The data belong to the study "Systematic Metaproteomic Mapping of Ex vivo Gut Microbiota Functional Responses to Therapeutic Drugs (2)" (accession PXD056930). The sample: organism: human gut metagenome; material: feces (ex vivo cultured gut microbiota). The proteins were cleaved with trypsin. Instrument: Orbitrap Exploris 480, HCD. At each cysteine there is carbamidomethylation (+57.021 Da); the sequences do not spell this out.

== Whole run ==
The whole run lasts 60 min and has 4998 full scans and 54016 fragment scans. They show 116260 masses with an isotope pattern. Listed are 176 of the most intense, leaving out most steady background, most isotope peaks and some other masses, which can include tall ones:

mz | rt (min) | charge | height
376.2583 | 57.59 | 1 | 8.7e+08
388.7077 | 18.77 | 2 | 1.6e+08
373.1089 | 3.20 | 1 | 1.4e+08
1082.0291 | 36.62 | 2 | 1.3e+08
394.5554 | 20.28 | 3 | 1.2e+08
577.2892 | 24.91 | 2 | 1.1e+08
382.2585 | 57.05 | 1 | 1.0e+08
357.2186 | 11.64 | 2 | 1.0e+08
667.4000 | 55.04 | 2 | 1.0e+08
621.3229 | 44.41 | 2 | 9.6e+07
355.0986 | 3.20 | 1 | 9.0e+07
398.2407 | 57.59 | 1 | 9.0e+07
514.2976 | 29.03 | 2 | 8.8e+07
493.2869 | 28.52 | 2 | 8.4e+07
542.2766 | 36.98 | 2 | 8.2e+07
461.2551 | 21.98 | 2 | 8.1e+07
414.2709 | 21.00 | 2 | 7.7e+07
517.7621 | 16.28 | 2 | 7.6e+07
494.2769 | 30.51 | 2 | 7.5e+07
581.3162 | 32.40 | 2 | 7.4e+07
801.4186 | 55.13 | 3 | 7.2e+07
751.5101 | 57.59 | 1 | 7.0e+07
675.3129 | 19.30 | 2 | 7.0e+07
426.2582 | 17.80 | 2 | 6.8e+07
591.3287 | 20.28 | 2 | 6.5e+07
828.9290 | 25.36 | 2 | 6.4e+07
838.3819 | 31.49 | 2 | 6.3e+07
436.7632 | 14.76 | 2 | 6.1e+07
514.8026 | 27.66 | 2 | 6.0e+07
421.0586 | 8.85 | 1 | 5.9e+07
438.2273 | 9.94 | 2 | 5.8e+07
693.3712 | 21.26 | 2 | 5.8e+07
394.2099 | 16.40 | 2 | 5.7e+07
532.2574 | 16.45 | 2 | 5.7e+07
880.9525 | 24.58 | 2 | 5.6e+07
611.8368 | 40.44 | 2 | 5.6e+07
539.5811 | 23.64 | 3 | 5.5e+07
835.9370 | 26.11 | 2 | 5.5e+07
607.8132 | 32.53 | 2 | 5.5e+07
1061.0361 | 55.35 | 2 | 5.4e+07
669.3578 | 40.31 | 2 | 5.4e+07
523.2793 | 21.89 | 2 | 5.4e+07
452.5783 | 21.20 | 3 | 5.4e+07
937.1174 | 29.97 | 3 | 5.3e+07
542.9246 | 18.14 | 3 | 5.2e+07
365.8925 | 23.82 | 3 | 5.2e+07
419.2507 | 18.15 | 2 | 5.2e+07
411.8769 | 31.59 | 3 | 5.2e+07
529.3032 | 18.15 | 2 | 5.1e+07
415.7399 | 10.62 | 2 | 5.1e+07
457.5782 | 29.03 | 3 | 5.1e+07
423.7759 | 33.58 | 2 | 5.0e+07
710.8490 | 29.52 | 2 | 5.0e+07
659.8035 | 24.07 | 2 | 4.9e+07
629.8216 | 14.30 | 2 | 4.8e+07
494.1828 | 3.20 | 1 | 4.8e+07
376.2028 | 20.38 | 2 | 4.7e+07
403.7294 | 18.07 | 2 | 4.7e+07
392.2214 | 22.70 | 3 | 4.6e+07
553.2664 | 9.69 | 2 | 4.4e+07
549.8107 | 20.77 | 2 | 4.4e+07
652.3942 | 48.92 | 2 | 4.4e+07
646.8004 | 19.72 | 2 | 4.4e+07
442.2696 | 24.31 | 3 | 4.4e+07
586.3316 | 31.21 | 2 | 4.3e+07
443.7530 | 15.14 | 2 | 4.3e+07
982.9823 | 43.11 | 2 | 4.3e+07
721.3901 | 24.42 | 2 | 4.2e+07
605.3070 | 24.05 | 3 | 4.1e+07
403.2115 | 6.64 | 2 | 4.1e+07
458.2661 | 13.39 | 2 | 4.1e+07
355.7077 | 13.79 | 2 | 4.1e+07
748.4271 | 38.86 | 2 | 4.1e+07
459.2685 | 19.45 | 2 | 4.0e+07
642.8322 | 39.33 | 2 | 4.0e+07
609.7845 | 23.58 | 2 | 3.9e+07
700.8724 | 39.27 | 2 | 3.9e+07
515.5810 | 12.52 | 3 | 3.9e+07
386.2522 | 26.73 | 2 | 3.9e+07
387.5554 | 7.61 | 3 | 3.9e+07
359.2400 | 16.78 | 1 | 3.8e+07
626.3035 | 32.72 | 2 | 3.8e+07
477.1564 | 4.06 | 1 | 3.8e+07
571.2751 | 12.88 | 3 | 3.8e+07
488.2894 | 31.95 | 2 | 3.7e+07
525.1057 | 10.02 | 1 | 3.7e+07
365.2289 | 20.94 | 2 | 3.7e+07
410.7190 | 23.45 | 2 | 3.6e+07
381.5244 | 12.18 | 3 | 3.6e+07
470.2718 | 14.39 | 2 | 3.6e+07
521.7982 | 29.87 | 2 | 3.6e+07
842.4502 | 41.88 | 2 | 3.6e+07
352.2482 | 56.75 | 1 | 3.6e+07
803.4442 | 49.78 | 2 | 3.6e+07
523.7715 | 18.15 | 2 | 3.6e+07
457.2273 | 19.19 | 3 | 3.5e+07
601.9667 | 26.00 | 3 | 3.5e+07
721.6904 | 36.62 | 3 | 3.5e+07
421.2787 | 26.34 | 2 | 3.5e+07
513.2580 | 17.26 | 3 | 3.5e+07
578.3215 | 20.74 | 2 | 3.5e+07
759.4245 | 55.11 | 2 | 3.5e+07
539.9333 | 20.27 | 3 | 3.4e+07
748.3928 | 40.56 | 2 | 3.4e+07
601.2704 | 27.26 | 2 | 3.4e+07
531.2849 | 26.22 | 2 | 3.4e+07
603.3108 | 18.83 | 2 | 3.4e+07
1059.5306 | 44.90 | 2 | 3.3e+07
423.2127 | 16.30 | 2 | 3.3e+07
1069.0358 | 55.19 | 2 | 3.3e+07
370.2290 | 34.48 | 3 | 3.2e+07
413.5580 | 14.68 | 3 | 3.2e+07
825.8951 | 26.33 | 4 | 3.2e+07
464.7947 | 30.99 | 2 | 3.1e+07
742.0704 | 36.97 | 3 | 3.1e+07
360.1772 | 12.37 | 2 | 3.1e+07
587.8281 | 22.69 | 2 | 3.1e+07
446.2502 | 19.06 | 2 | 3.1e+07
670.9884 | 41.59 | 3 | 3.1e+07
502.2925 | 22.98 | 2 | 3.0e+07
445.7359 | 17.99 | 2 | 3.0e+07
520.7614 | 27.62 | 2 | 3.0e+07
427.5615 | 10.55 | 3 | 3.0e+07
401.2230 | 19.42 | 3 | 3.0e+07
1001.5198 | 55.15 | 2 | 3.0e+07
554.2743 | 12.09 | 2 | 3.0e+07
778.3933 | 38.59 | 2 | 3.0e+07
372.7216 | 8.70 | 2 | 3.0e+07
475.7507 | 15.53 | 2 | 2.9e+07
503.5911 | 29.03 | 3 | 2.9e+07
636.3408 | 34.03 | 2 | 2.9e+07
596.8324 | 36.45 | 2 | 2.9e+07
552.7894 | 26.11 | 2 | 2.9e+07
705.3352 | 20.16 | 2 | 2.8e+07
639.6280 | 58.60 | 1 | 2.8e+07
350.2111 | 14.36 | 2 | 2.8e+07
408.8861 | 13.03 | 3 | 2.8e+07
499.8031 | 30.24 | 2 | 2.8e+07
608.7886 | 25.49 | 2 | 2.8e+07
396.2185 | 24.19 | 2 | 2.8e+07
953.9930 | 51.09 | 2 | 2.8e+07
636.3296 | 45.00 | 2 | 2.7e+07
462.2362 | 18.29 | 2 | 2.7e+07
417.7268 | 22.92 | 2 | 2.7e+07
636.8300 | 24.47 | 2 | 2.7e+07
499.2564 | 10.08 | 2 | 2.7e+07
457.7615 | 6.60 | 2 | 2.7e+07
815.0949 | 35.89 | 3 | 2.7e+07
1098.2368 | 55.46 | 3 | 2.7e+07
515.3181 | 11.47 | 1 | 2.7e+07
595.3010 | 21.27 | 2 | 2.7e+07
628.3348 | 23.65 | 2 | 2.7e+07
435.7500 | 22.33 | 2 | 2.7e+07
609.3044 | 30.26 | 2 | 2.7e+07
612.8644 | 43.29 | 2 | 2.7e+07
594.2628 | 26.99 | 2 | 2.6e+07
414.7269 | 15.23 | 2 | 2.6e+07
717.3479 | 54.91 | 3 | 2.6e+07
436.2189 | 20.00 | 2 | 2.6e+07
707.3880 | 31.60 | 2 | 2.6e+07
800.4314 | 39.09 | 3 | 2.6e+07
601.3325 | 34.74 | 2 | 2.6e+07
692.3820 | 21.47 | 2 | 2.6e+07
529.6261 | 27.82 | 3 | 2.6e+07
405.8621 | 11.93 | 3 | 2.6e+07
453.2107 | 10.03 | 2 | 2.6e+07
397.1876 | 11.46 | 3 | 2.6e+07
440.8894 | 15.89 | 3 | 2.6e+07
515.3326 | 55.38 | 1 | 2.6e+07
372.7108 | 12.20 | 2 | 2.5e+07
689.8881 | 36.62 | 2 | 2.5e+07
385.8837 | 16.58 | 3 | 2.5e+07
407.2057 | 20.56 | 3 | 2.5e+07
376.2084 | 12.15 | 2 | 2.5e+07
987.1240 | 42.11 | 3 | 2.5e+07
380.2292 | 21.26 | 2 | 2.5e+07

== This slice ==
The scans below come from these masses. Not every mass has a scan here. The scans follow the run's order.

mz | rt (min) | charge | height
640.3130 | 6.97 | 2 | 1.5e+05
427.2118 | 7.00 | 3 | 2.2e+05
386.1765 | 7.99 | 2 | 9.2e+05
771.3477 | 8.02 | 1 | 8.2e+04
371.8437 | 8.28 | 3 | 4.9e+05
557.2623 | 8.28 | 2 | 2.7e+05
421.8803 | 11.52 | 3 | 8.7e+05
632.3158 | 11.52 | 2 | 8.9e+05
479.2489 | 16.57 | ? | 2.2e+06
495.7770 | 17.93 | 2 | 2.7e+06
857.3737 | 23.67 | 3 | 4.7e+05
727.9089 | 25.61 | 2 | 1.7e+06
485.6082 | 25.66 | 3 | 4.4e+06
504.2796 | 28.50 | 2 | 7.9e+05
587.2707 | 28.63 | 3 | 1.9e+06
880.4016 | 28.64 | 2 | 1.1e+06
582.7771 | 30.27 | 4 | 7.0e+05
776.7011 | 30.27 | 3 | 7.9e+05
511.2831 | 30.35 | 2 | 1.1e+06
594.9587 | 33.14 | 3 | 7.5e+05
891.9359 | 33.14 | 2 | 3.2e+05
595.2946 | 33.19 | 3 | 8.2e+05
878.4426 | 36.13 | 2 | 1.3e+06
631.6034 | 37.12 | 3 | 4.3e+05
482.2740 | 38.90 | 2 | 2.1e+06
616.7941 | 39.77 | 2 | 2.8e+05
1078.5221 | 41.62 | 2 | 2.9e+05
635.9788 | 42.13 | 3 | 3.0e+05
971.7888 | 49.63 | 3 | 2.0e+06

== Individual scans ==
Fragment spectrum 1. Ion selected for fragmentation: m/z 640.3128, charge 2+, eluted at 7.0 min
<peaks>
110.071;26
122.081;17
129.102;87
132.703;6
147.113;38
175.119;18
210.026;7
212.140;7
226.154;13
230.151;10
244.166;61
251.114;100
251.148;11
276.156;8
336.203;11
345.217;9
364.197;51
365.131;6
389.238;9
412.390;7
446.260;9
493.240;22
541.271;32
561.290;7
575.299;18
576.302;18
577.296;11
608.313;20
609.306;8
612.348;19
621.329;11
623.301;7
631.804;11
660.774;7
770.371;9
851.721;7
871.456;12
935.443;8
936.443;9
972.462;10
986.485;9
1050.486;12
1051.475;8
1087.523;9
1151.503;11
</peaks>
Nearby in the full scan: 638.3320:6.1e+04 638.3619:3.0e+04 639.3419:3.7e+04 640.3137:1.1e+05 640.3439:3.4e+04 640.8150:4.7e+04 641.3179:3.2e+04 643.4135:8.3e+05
Peptide call: KTDAGM(+15.99)VDTTPK
How sure: 99%
Peaks accounted for:
y(1)-H2O	129.102
y(1)	147.113
b(2)-H2O	212.140
y(2)-H2O	226.154
b(2)	230.151
y(2)	244.166
y(3)	345.217
y(4)	446.260
y(5)	561.290
parent-CH4SO²⁺	608.313
parent-NH3²⁺	631.804
b(8)-CH4SO	770.371
y(9)-CH4SO	871.456
y(9)	935.443
y(9) isotope	936.443
b(10)-CH4SO	972.462
y(10)-CH4SO	986.485
y(10)	1050.486
y(11)-CH4SO	1087.523
y(11)	1151.503

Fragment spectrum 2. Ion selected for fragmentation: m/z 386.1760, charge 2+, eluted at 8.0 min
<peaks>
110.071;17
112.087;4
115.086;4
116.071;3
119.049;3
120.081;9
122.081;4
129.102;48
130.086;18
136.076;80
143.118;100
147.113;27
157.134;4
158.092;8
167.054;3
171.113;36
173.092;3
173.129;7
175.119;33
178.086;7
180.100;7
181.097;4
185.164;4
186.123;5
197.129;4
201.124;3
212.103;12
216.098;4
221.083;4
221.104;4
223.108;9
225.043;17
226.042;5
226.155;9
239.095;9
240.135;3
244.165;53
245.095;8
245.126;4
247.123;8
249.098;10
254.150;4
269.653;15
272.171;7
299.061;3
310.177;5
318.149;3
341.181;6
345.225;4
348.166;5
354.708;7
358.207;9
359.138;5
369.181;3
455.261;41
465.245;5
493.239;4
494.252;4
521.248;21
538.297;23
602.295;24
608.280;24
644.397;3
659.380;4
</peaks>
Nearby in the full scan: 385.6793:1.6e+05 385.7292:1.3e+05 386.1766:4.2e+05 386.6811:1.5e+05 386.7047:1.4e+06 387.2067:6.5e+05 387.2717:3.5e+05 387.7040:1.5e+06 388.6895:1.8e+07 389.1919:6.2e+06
Peptide call: YSGAMSR
How sure: 90%
Peaks accounted for:
Imm-R-NH3	112.087
Imm-Y	136.076
y(1)-NH3	158.092
y(1)	175.119
int SGA	216.098
a(2)	223.108
y(2)-NH3	245.126
y(5)	521.248
y(6)	608.280

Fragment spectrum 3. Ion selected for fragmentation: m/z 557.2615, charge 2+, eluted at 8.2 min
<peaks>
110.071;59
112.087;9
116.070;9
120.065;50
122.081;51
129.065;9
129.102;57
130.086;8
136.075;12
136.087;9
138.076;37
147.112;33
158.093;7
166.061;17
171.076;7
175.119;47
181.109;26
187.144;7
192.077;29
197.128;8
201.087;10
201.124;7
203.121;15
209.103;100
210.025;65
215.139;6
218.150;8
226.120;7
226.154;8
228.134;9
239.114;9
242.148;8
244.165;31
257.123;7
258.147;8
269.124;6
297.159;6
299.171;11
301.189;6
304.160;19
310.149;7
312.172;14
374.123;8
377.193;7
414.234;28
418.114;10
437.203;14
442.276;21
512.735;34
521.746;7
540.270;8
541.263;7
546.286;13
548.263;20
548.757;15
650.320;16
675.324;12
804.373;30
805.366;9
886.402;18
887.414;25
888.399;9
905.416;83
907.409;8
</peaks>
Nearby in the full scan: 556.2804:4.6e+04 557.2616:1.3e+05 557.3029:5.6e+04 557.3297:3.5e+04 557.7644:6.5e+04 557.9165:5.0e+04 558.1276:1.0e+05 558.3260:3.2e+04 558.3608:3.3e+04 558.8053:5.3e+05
Peptide call: AHTEEIEER
How sure: 99%
Peaks accounted for:
Imm-H	110.071
Imm-R-NH3	112.087
y(1)-NH3	158.093
y(1)	175.119
a(2)	181.109
b(2)	209.103
int HT	239.114
y(2)	304.160
b(3)	310.149
y(8)-H2O²⁺	512.735
y(8)²⁺	521.746
y(4)	546.286
parent-H2O²⁺	548.263
y(5)	675.324
y(6)	804.373
y(7)-H2O	887.414
y(7)-NH3	888.399
y(7)	905.416

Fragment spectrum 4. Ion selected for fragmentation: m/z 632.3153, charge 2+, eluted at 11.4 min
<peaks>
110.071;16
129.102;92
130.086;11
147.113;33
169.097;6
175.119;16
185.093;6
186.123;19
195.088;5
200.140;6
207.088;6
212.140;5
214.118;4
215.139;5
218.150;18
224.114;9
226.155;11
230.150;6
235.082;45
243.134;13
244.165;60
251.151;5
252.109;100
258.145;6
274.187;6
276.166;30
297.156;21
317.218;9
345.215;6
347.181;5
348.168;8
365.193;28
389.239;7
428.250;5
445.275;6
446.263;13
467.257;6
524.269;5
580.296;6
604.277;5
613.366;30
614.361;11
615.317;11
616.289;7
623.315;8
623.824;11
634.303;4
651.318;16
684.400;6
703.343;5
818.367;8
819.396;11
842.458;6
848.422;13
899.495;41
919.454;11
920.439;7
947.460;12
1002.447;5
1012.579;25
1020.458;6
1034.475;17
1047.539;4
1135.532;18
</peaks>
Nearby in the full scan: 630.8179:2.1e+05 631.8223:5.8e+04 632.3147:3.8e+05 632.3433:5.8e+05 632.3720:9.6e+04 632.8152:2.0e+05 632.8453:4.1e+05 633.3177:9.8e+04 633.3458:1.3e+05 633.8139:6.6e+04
Relative to scan 1, the neutral mass is about 16.00 Da lighter. Recurring here: scan 1's b(2), y(1), y(2), y(3) and y(4). Shifted by that mass: that scan's y(9) to 919.454, y(10) to 1034.475, y(11) to 1135.532.
Peptide call: KTDAGMVDTTPK
How sure: 99%
Peaks accounted for:
y(1)-H2O	129.102
y(1)-NH3	130.086
y(1)	147.113
b(2)-H2O	212.140
y(2)-H2O	226.155
b(2)	230.150
y(2)	244.165
y(3)	345.215
y(4)-H2O	428.250
y(4)	446.263
b(6)	604.277
parent-H2O²⁺	623.315
b(7)	703.343
b(8)	818.367
y(8)	848.422
y(9)	919.454
b(10)-H2O	1002.447
b(10)	1020.458
y(10)	1034.475
y(11)	1135.532
Apparently also in the isolation window: NHLGGTAPAQVAK [z=2] - y(2) 218.150, b(2) 252.109, y(3) 317.218, b(3) 365.193, y(4) 445.275, y(6) 613.366, b(7) 651.318, y(7) 684.400, y(10) 899.495, y(11) 1012.579

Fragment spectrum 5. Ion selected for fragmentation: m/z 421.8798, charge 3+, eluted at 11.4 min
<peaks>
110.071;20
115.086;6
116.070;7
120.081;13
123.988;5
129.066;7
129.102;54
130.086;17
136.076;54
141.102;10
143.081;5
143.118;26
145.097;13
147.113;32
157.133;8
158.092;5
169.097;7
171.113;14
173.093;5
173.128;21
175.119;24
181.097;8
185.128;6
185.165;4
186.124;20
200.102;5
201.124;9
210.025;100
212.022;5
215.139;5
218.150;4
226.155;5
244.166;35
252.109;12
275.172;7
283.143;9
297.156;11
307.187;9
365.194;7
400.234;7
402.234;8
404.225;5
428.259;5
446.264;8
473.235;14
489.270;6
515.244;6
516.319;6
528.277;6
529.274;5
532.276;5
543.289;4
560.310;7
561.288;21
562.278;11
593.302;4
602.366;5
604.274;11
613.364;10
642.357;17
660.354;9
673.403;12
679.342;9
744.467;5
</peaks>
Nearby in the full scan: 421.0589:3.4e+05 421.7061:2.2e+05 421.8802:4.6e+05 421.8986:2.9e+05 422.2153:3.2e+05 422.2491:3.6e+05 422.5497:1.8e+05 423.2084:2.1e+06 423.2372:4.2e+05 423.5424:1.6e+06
The same neutral mass as scan 4, at another charge and at about the same time. The peaks in common include that scan's b(6), y(1), y(2) and y(4).
Peptide call: KTDAGMVDTTPK
How sure: 99%
Peaks accounted for:
y(1)-H2O	129.102
y(1)-NH3	130.086
y(1)	147.113
b(3)²⁺	173.093
y(2)-H2O	226.155
y(2)	244.166
y(4)	446.264
b(5)	473.235
y(5)	561.288
b(6)	604.274
y(6)	660.354

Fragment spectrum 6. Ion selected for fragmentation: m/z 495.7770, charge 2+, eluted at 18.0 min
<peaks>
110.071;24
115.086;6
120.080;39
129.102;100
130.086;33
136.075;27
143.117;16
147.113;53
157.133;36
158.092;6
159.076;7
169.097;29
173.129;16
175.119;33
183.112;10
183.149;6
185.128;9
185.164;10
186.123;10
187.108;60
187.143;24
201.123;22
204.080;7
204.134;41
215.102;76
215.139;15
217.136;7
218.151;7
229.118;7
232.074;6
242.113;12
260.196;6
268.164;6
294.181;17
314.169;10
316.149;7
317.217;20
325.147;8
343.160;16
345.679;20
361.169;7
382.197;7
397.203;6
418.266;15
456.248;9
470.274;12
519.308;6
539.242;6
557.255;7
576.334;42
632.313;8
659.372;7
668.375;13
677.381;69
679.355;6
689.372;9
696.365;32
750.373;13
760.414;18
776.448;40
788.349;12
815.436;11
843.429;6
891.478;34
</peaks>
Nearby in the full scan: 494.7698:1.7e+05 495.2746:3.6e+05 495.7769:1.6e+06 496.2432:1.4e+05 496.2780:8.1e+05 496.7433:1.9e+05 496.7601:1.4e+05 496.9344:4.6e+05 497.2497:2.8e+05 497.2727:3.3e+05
Peptide call: VDVTGTTIGK
How sure: 99%
Peaks accounted for:
y(1)-H2O	129.102
y(1)-NH3	130.086
y(1)	147.113
int TG	159.076
int VT-CO	173.129
int VT-H2O	183.112
y(2)-H2O	186.123
a(2)	187.108
int TI-CO	187.143
int VT	201.123
y(2)	204.134
b(2)	215.102
int TI	215.139
b(3)	314.169
int DVT	316.149
y(3)	317.217
int TGTT	361.169
b(4)-H2O	397.203
y(4)	418.266
y(5)	519.308
y(6)	576.334
y(7)-H2O	659.372
y(7)	677.381
y(8)	776.448
y(9)	891.478

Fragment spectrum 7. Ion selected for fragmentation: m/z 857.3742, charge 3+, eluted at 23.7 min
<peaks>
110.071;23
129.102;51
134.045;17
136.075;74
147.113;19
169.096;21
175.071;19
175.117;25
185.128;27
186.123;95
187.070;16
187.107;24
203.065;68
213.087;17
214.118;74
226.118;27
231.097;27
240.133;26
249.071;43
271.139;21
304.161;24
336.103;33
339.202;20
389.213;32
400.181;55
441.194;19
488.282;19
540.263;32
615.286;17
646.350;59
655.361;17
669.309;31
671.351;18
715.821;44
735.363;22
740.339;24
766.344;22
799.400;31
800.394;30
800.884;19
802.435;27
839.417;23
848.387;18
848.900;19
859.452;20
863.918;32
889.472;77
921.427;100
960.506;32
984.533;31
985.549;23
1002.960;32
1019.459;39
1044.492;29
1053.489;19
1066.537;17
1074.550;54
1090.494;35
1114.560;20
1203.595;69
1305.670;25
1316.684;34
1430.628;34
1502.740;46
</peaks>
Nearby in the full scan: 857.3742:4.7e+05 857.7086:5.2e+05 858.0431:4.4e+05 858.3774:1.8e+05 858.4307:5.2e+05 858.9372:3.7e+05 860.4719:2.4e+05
Peptide call: RFHTLSGGKPQMEGAEDYTESDD
How sure: 99%
Peaks accounted for:
Imm-H	110.071
y(1)	134.045
Imm-Y	136.075
y(2)	249.071
y(3)	336.103
b(5)	655.361
b(13)²⁺	735.363
b(15)²⁺	799.400
b(8)-NH3	839.417
b(16)²⁺	863.918
b(17)²⁺	921.427
b(9)	984.533
b(18)²⁺	1002.960
b(19)-H2O²⁺	1044.492
b(19)²⁺	1053.489

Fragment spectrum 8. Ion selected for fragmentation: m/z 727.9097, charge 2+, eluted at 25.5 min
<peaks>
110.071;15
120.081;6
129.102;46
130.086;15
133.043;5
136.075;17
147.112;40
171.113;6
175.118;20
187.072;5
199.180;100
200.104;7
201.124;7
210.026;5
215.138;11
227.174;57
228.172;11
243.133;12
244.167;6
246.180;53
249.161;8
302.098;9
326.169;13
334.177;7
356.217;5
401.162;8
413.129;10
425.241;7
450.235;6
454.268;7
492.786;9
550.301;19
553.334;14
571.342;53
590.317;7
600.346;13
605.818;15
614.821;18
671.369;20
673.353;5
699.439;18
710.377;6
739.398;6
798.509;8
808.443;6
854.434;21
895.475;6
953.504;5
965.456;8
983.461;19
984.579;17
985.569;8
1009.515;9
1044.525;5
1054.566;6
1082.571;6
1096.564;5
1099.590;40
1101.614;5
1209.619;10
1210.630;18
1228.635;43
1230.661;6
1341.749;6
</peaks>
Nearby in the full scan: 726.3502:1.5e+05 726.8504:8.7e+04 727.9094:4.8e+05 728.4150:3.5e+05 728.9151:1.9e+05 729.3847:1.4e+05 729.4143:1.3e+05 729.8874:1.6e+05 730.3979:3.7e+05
Peptide call: ILEN(+0.98)GEVKPLDVK
How sure: 99%
Peaks accounted for:
y(1)-H2O	129.102
y(1)-NH3	130.086
y(1)	147.112
int GE	187.072
a(2)	199.180
int LE-CO	215.138
b(2)	227.174
int LE	243.133
y(2)	246.180
int EN(+0.98)G	302.098
int PLD	326.169
b(3)	356.217
int N(+0.98)GEV	401.162
int PLDV	425.241
y(9)²⁺	492.786
y(10)²⁺	550.301
y(5)-H2O	553.334
y(5)	571.342
y(11)-H2O²⁺	605.818
y(11)²⁺	614.821
y(12)²⁺	671.369
y(6)	699.439
y(7)	798.509
y(9)	984.579
y(10)-NH3	1082.571
y(10)	1099.590
b(11)	1209.619
y(11)-H2O	1210.630
y(11)	1228.635

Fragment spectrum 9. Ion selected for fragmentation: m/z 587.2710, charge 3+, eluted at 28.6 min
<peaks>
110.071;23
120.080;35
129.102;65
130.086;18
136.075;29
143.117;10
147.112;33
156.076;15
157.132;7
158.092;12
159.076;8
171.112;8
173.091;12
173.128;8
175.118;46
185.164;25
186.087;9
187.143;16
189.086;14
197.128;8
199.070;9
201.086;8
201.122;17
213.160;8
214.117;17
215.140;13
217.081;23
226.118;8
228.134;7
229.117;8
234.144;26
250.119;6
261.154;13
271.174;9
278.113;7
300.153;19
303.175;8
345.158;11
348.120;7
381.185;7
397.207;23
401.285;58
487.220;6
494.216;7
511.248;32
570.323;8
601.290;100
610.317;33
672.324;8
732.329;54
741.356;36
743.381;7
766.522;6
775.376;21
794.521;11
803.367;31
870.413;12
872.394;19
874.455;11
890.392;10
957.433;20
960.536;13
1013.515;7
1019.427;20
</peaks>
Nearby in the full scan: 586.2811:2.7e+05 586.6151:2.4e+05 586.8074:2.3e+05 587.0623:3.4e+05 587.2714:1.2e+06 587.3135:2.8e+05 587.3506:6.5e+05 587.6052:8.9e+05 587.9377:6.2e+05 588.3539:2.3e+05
Peptide call: IRDTDMASEMVNYSK
How sure: 99%
Peaks accounted for:
y(1)-H2O	129.102
y(1)-NH3	130.086
Imm-Y	136.075
y(1)	147.112
int AS	159.076
int DT-CO	189.086
int DT-H2O	199.070
int VN	214.117
int DT	217.081
y(2)	234.144
int NY-CO	250.119
int NY	278.113
int MVN	345.158
int TDM	348.120
y(3)	397.207
y(4)-NH3	494.216
y(4)	511.248
b(5)	601.290
y(5)	610.317
b(6)	732.329
y(6)	741.356
a(7)	775.376
b(7)	803.367
b(8)-H2O	872.394
b(8)	890.392
y(8)	957.433
b(9)	1019.427

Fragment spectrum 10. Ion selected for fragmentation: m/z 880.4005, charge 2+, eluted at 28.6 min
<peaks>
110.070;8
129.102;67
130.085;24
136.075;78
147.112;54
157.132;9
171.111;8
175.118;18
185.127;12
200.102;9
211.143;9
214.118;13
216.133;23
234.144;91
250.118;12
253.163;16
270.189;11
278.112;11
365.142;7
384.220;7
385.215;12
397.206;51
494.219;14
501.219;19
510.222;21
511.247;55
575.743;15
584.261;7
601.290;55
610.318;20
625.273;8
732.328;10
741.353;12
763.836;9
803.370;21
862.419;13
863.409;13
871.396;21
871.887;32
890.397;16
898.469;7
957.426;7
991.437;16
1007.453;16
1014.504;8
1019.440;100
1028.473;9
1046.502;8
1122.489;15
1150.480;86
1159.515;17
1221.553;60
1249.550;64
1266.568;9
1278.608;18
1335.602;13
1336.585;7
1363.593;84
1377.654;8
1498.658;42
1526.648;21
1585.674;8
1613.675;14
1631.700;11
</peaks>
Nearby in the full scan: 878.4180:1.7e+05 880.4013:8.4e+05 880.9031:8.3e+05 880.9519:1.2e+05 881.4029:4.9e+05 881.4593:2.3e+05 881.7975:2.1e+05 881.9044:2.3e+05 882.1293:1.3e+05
The same neutral mass as scan 9, in a different charge state and at about the same time. The peaks in common include that scan's b(9), y(1), y(2), y(3), y(4), y(5), y(6) and y(8).
Peptide call: IRDTDMASEMVNYSK
How sure: 99%
Peaks accounted for:
y(1)-H2O	129.102
y(1)-NH3	130.085
Imm-Y	136.075
y(1)	147.112
int VN	214.118
y(2)-H2O	216.133
y(2)	234.144
int NY-CO	250.118
b(2)-NH3	253.163
b(2)	270.189
int NY	278.112
int NYS	365.142
b(3)	385.215
y(3)	397.206
y(4)-NH3	494.219
b(9)-H2O²⁺	501.219
b(9)²⁺	510.222
y(4)	511.247
b(10)²⁺	575.743
b(5)-NH3	584.261
b(5)	601.290
y(5)	610.318
b(11)²⁺	625.273
b(6)	732.328
y(6)	741.353
b(13)²⁺	763.836
b(7)	803.370
parent-H2O²⁺	871.396
parent-NH3²⁺	871.887
b(8)	890.397
y(8)	957.426
b(9)	1019.440
y(9)	1028.473
a(10)	1122.489
b(10)	1150.480
y(10)	1159.515
a(11)	1221.553
b(11)	1249.550
a(12)	1335.602
b(12)	1363.593
a(13)	1498.658
b(13)	1526.648
b(14)	1613.675

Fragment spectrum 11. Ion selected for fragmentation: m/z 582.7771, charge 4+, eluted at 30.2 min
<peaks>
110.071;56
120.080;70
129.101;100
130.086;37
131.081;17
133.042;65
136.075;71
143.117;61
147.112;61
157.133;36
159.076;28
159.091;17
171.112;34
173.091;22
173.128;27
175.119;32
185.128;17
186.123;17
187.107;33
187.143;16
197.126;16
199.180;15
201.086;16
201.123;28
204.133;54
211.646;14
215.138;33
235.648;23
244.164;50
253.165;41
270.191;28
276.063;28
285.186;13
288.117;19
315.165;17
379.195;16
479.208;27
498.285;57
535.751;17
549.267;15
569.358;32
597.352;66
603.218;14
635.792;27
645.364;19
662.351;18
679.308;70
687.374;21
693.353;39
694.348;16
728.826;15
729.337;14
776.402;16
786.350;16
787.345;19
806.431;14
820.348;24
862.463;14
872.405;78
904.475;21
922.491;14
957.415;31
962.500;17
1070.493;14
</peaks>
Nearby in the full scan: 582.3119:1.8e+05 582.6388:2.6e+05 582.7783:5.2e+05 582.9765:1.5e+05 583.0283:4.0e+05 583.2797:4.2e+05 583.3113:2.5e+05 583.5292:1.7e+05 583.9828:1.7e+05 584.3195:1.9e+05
Peptide call: LRPMVCDVSAELHQQCAEGK
How sure: 99%
Peaks accounted for:
Imm-H	110.071
y(1)-H2O	129.101
y(1)-NH3	130.086
int SA-CO	131.081
Imm-C(cam)	133.042
y(1)	147.112
int SA	159.076
int AE-CO	173.091
b(3)-H2O²⁺	175.119
y(2)-H2O	186.123
y(2)-NH3	187.107
int AE	201.086
y(2)	204.133
b(2)-NH3	253.165
b(2)	270.191
int CD	276.063
int SAE	288.117
y(3)-H2O	315.165
b(6)²⁺	379.195
y(8)²⁺	479.208
b(4)	498.285
y(9)²⁺	535.751
a(5)	569.358
b(5)	597.352
y(11)²⁺	635.792
y(12)²⁺	679.308
y(14)²⁺	786.350
y(7)	820.348
b(7)	872.405
y(8)	957.415
y(9)	1070.493

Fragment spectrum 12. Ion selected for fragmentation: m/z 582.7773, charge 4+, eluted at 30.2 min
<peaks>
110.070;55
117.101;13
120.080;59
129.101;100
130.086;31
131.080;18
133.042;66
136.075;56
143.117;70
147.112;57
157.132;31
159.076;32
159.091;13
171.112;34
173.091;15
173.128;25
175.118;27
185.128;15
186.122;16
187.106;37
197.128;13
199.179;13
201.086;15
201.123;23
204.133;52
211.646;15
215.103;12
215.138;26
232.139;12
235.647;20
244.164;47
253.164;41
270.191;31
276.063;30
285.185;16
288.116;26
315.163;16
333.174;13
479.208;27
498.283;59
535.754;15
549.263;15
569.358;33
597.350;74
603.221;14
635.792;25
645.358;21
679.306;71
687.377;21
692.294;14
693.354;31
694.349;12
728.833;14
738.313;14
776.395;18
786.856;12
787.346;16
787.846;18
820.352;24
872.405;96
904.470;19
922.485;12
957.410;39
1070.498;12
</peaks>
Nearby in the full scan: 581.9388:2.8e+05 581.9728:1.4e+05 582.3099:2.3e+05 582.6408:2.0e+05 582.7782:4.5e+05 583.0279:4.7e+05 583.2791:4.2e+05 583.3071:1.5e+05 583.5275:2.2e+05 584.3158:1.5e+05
Same precursor as scan 11 and at about the same time. Recurring here: scan 11's y(2), y(7), y(8), y(8)²⁺, y(9), y(9)²⁺, y(11)²⁺ and y(12)²⁺.
Peptide call: LRPMVCDVSAELHQQCAEGK
How sure: 99%
Peaks accounted for:
Imm-H	110.070
y(1)-H2O	129.101
y(1)-NH3	130.086
int SA-CO	131.080
Imm-C(cam)	133.042
y(1)	147.112
int SA	159.076
int AE-CO	173.091
b(3)-H2O²⁺	175.118
y(2)-H2O	186.122
y(2)-NH3	187.106
int AE	201.086
y(2)	204.133
int DV	215.103
b(2)-NH3	253.164
b(2)	270.191
int CD	276.063
int SAE	288.116
y(3)-H2O	315.163
y(3)	333.174
y(8)²⁺	479.208
b(4)	498.283
y(9)²⁺	535.754
a(5)	569.358
b(5)	597.350
int PMVCD	603.221
y(11)²⁺	635.792
y(12)²⁺	679.306
y(6)	692.294
y(13)²⁺	728.833
y(7)	820.352
b(7)	872.405
y(8)	957.410
y(9)	1070.498

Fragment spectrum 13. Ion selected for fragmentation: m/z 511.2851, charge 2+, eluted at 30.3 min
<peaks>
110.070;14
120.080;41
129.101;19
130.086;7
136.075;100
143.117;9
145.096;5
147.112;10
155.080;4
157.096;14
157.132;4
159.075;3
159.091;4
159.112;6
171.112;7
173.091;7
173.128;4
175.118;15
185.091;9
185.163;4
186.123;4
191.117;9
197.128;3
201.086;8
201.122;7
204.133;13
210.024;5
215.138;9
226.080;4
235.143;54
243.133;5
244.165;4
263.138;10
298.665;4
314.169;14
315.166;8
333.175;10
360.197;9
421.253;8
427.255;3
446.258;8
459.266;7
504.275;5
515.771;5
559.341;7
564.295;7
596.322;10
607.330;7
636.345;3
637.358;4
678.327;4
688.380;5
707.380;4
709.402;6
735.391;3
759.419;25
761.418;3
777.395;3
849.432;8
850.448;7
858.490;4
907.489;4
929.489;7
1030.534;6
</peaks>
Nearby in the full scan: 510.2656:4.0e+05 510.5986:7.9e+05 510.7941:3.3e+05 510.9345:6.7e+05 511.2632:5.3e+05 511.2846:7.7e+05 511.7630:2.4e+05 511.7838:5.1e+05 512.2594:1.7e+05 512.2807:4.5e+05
Peptide call: YVAELLEGK
How sure: 90%
Peaks accounted for:
y(1)-H2O	129.101
y(1)-NH3	130.086
Imm-Y	136.075
int VA-CO	143.117
y(1)	147.112
int VA	171.112
int AE-CO	173.091
y(2)-H2O	186.123
int AE	201.086
y(2)	204.133
int EL-CO	215.138
a(2)	235.143
int EL	243.133
b(2)	263.138
int AEL	314.169
y(3)-H2O	315.166
y(3)	333.175
int AELL	427.255
y(4)	446.258
y(5)	559.341
y(6)	688.380
y(7)	759.419
y(8)	858.490

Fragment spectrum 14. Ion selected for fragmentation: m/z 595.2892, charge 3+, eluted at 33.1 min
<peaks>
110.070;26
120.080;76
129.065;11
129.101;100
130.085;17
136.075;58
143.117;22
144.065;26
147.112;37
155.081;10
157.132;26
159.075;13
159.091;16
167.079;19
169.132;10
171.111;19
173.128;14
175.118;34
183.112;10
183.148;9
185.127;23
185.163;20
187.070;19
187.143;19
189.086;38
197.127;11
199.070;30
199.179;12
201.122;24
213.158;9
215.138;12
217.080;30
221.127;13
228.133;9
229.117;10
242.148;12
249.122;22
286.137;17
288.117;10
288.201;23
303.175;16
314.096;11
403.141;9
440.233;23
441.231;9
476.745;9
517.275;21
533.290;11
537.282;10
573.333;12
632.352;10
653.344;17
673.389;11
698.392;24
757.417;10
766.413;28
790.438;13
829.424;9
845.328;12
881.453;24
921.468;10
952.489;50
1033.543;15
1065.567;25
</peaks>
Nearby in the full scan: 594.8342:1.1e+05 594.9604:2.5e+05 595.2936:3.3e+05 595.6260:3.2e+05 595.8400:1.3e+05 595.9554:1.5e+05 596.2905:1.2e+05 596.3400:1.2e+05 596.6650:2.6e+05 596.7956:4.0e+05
Peptide call: DTDTGEVIADLNVHGAR selected as M+1
How sure: 99%
Peaks accounted for:
Imm-H	110.070
y(1)	175.118
a(2)	189.086
b(2)-H2O	199.070
b(2)	217.080
int GEV	286.137
int TGE	288.117
y(3)	303.175
b(3)-H2O	314.096
int DTGE	403.141
y(4)	440.233
y(8)²⁺	441.231
y(9)²⁺	476.745
y(10)²⁺	533.290
y(6)	653.344
y(8)	881.453
y(9)	952.489
y(10)	1065.567

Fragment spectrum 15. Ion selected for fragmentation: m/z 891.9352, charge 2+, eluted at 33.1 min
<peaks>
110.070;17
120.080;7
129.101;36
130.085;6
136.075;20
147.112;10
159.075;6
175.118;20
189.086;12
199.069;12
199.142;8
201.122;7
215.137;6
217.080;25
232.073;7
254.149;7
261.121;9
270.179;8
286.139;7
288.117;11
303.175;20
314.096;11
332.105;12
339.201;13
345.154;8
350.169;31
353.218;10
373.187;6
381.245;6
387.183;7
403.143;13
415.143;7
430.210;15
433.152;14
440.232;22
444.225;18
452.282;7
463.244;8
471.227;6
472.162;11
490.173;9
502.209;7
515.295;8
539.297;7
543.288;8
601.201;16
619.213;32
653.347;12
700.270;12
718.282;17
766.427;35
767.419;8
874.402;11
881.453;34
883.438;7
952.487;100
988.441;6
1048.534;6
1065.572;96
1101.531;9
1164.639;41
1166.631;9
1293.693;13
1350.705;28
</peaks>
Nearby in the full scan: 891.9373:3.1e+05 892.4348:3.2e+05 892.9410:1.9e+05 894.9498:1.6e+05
Peptide call: DTDTGEVIADLNVHGAR
How sure: 99%
Peaks accounted for:
Imm-H	110.070
int TG	159.075
y(1)	175.118
a(2)	189.086
b(2)-H2O	199.069
b(2)	217.080
int GEV	286.139
int TGE	288.117
y(3)	303.175
b(3)-H2O	314.096
b(3)	332.105
int TGEV	387.183
int DTGE	403.143
b(4)-H2O	415.143
b(4)	433.152
y(4)	440.232
b(5)-H2O	472.162
b(5)	490.173
y(5)	539.297
b(6)-H2O	601.201
b(6)	619.213
y(6)	653.347
b(7)-H2O	700.270
b(7)	718.282
y(7)	766.427
y(8)	881.453
y(9)	952.487
y(10)-NH3	1048.534
y(10)	1065.572
y(11)	1164.639
y(12)	1293.693
y(13)	1350.705

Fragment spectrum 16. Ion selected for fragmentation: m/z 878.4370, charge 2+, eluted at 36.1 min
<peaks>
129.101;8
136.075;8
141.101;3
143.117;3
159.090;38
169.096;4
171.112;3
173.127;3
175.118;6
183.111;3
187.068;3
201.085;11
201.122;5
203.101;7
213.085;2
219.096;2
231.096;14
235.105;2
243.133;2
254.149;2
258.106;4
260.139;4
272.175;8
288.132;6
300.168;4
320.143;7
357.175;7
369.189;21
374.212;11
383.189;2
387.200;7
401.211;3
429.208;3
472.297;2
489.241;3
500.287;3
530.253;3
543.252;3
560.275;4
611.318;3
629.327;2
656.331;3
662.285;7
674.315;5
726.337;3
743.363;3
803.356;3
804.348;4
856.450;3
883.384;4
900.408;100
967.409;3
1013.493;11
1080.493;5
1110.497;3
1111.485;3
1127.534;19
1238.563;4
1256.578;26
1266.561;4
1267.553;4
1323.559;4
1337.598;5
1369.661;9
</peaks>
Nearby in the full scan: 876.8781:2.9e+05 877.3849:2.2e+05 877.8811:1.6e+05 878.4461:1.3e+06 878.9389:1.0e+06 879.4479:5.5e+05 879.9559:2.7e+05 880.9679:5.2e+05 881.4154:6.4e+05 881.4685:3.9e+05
Peptide call: VTWIENIPENADAQR
How sure: 99%
Peaks accounted for:
Imm-W	159.090
a(2)	173.127
y(1)	175.118
b(2)-H2O	183.111
int AD	187.068
b(2)	201.122
int IE	243.133
int ADA	258.106
int TW-CO	260.139
int WI-CO	272.175
int TW	288.132
int WI	300.168
int IEN	357.175
b(3)-H2O	369.189
y(3)	374.212
b(3)	387.200
int WIE	429.208
y(4)	489.241
b(4)	500.287
int TWIE	530.253
y(5)-NH3	543.252
y(5)	560.275
b(5)-H2O	611.318
b(5)	629.327
y(6)	674.315
b(6)-NH3	726.337
b(6)	743.363
y(7)	803.356
b(7)	856.450
y(8)-NH3	883.384
y(8)	900.408
y(9)	1013.493
y(10)-NH3	1110.497
y(10)	1127.534
y(11)-H2O	1238.563
y(11)	1256.578
y(12)	1369.661

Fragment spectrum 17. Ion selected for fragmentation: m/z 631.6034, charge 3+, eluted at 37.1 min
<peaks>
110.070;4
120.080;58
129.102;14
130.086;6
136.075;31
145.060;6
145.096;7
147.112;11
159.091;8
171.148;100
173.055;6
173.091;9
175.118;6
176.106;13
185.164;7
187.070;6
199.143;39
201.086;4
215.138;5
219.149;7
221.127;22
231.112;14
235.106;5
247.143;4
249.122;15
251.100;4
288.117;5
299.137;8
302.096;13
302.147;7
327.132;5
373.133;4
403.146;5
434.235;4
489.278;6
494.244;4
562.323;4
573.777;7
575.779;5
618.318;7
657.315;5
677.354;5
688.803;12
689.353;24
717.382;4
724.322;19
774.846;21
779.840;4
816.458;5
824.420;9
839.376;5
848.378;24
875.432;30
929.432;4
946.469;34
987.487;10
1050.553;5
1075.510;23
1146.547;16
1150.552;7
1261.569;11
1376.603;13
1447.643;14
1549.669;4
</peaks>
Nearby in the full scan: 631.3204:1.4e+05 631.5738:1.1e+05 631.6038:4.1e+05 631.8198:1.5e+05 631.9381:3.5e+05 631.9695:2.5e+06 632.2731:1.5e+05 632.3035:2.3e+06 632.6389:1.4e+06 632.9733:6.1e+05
Peptide call: not identified
Some peaks fit a peptide that may have been co-isolated: VVFTADDAEAWAERGEK [z=3] - y(1) 147.112, b(2) 199.143, y(4) 489.278, y(5) 618.318, y(6) 689.353, y(7) 875.432, y(8) 946.469, y(9) 1075.510, y(10) 1146.547, y(12) 1376.603, y(13) 1447.643

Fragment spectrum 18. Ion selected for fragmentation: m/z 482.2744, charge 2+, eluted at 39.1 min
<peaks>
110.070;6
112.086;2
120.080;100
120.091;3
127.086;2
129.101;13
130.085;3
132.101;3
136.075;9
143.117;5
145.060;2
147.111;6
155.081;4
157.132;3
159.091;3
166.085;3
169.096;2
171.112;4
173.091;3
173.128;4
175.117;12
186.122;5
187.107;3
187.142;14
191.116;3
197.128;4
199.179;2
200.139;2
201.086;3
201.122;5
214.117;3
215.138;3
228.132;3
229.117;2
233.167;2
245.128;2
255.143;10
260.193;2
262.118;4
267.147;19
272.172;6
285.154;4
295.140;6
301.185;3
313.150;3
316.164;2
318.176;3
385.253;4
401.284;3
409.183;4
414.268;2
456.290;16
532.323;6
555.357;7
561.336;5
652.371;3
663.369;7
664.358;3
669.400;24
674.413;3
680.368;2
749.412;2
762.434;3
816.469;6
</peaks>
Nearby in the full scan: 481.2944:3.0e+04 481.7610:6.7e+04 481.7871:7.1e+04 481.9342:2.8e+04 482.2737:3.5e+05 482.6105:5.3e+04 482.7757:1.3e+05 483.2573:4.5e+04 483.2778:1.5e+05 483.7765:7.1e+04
Peptide call: FFNVALPR
How sure: 99%
Peaks accounted for:
Imm-R-NH3	112.086
Imm-F	120.080
int VA-CO	143.117
int VA	171.112
y(1)	175.117
int NV-CO	186.122
int NV	214.117
y(2)-NH3	255.143
int FN	262.118
a(2)	267.147
y(2)	272.172
int NVA	285.154
b(2)	295.140
y(3)	385.253
b(3)	409.183
y(4)	456.290
y(5)	555.357
y(6)-NH3	652.371
y(6)	669.400
y(7)	816.469

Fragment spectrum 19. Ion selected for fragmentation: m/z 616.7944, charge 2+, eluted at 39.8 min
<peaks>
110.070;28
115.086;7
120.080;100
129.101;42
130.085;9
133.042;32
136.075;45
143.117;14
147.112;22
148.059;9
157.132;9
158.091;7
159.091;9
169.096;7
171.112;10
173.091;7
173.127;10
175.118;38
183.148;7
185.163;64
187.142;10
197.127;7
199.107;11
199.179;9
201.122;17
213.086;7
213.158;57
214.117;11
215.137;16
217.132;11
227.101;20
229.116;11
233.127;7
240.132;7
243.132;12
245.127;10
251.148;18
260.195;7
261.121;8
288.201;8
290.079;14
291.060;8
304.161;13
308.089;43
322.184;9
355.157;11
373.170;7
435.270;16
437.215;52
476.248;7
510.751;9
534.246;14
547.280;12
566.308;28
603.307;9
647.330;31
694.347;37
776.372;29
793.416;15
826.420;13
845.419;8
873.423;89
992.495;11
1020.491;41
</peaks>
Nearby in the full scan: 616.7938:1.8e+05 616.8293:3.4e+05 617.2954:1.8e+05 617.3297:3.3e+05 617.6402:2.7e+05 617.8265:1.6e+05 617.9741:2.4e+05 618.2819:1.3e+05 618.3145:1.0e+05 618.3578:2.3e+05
Peptide call: HLALMPYVCE
How sure: 99%
Peaks accounted for:
Imm-H	110.070
Imm-C(cam)	133.042
Imm-Y	136.075
y(1)	148.059
b(2)	251.148
y(2)-H2O	290.079
y(2)	308.089
b(3)	322.184
b(4)	435.270
b(5)	566.308
b(7)	826.420
Apparently also in the isolation window: LVFPELTEER [z=2] - y(1) 175.118, b(2) 213.158, y(2) 304.161, y(4) 534.246, y(5) 647.330, y(6) 776.372, y(7) 873.423, y(8) 1020.491

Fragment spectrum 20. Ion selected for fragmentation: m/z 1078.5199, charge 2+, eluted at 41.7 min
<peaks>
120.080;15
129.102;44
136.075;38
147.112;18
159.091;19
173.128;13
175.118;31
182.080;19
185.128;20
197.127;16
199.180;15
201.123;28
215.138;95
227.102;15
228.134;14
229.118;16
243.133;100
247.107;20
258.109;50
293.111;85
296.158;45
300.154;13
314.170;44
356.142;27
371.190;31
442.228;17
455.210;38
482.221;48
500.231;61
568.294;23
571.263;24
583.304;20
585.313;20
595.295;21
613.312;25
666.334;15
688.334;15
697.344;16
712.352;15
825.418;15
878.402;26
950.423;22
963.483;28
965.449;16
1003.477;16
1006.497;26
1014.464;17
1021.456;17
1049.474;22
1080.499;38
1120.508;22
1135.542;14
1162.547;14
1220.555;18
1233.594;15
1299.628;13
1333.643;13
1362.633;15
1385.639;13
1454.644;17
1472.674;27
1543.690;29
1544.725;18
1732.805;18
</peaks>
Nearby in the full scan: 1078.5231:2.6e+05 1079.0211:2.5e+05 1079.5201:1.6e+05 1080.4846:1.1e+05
Peptide call: EIAADIASSYEKPEEVIEY
How sure: 99%
Peaks accounted for:
Imm-Y	136.075
y(1)	182.080
int IA	185.128
int DI-CO	201.123
a(2)	215.138
int PE	227.102
int DI	229.118
b(2)	243.133
int AAD	258.109
y(2)-H2O	293.111
b(3)-H2O	296.158
int ADI	300.154
b(3)	314.170
int PEE	356.142
int IAAD	371.190
int PEEV	455.210
b(5)-H2O	482.221
b(5)	500.231
int PEEVI	568.294
b(6)-H2O	595.295
b(6)	613.312
b(7)-H2O	666.334
b(13)²⁺	688.334
y(7)	878.402
b(10)-H2O	1003.477
y(8)	1006.497
b(10)	1021.456
y(9)	1135.542
y(11)	1385.639
y(12)-H2O	1454.644
y(12)	1472.674
y(13)	1543.690
b(16)	1732.805

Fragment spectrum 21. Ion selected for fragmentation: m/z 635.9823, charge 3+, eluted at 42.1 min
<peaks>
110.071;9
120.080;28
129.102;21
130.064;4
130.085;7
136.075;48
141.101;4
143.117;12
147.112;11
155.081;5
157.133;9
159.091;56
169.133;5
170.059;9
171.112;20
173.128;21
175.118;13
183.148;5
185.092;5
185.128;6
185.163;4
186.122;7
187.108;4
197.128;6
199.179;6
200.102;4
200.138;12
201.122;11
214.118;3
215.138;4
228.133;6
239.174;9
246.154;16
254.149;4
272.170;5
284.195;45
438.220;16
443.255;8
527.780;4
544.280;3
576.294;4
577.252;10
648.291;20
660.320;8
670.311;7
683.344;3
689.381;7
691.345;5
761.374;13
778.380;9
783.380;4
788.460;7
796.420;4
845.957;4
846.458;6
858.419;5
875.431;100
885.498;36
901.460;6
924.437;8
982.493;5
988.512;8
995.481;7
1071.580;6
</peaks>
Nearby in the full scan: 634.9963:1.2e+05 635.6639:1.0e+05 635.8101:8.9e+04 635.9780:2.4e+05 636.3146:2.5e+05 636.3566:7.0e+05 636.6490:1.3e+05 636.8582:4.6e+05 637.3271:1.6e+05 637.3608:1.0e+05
Peptide call: NLNEQALQAYLASEDAR
How sure: 99%
Peaks accounted for:
Imm-Y	136.075
y(1)	175.118
a(2)	200.138
b(2)	228.133
y(2)	246.154
y(5)	577.252
y(6)	648.291
b(6)	670.311
y(7)	761.374
y(8)	924.437
b(9)	982.493
y(9)	995.481
Apparently also in the isolation window: SIWPVLEQATK [z=2] - y(1) 147.112, b(2) 201.122, y(5) 576.294, y(6) 689.381, y(8) 885.498, y(9) 1071.580

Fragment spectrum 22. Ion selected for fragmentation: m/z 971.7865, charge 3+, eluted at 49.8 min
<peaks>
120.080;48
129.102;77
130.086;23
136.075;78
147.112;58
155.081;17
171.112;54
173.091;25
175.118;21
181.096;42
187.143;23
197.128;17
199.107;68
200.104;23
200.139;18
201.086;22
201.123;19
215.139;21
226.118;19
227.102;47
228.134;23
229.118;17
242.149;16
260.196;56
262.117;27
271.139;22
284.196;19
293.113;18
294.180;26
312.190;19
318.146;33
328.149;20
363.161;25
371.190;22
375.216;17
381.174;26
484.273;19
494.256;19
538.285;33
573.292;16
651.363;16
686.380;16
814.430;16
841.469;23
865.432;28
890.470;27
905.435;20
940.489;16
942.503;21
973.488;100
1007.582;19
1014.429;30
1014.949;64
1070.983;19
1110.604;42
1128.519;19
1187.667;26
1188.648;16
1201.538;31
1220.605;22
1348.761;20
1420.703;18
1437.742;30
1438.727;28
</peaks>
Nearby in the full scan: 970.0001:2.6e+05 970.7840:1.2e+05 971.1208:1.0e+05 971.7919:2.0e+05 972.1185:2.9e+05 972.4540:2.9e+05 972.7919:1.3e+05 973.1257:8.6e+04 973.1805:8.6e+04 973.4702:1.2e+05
Peptide call: EAPTIFNIGSTSDCAEYDKYIYDLK
How sure: 99%
Peaks accounted for:
Imm-F	120.080
y(1)-H2O	129.102
y(1)-NH3	130.086
Imm-Y	136.075
y(1)	147.112
a(2)	173.091
b(2)	201.086
y(2)	260.196
int PTI-H2O	294.180
int PTI	312.190
y(3)	375.216
b(4)-H2O	381.174
b(5)-H2O	494.256
y(4)	538.285
y(5)	651.363
int PTIFNI	686.380
y(6)	814.430
y(17)²⁺	1014.429
y(18)²⁺	1070.983
y(20)²⁺	1201.538
y(9)	1220.605
y(11)	1420.703

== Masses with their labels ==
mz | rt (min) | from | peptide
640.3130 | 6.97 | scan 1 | KTDAGM(+15.99)VDTTPK
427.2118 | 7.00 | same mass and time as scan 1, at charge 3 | KTDAGM(+15.99)VDTTPK
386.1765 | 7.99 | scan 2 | YSGAMSR
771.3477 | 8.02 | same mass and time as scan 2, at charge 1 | YSGAMSR
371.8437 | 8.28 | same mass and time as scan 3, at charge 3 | AHTEEIEER
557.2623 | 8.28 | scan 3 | AHTEEIEER
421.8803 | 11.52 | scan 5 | KTDAGMVDTTPK
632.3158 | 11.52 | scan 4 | KTDAGMVDTTPK
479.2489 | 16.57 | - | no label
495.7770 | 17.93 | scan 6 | VDVTGTTIGK
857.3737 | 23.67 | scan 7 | RFHTLSGGKPQMEGAEDYTESDD
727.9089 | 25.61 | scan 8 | ILEN(+0.98)GEVKPLDVK
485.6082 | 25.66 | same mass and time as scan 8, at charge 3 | ILEN(+0.98)GEVKPLDVK
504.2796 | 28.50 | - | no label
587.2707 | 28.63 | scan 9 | IRDTDMASEMVNYSK
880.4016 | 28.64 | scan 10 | IRDTDMASEMVNYSK
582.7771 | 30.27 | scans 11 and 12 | LRPMVCDVSAELHQQCAEGK
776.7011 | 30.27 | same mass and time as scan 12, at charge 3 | LRPMVCDVSAELHQQCAEGK
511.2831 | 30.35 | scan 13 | YVAELLEGK
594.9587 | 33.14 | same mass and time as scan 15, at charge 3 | DTDTGEVIADLNVHGAR
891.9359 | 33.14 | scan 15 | DTDTGEVIADLNVHGAR
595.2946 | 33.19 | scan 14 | DTDTGEVIADLNVHGAR selected as M+1
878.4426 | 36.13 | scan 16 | VTWIENIPENADAQR
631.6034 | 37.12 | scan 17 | no label
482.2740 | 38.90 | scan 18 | FFNVALPR
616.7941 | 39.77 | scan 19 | HLALMPYVCE
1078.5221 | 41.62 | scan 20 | EIAADIASSYEKPEEVIEY
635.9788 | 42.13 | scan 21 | NLNEQALQAYLASEDAR
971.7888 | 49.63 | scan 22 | EAPTIFNIGSTSDCAEYDKYIYDLK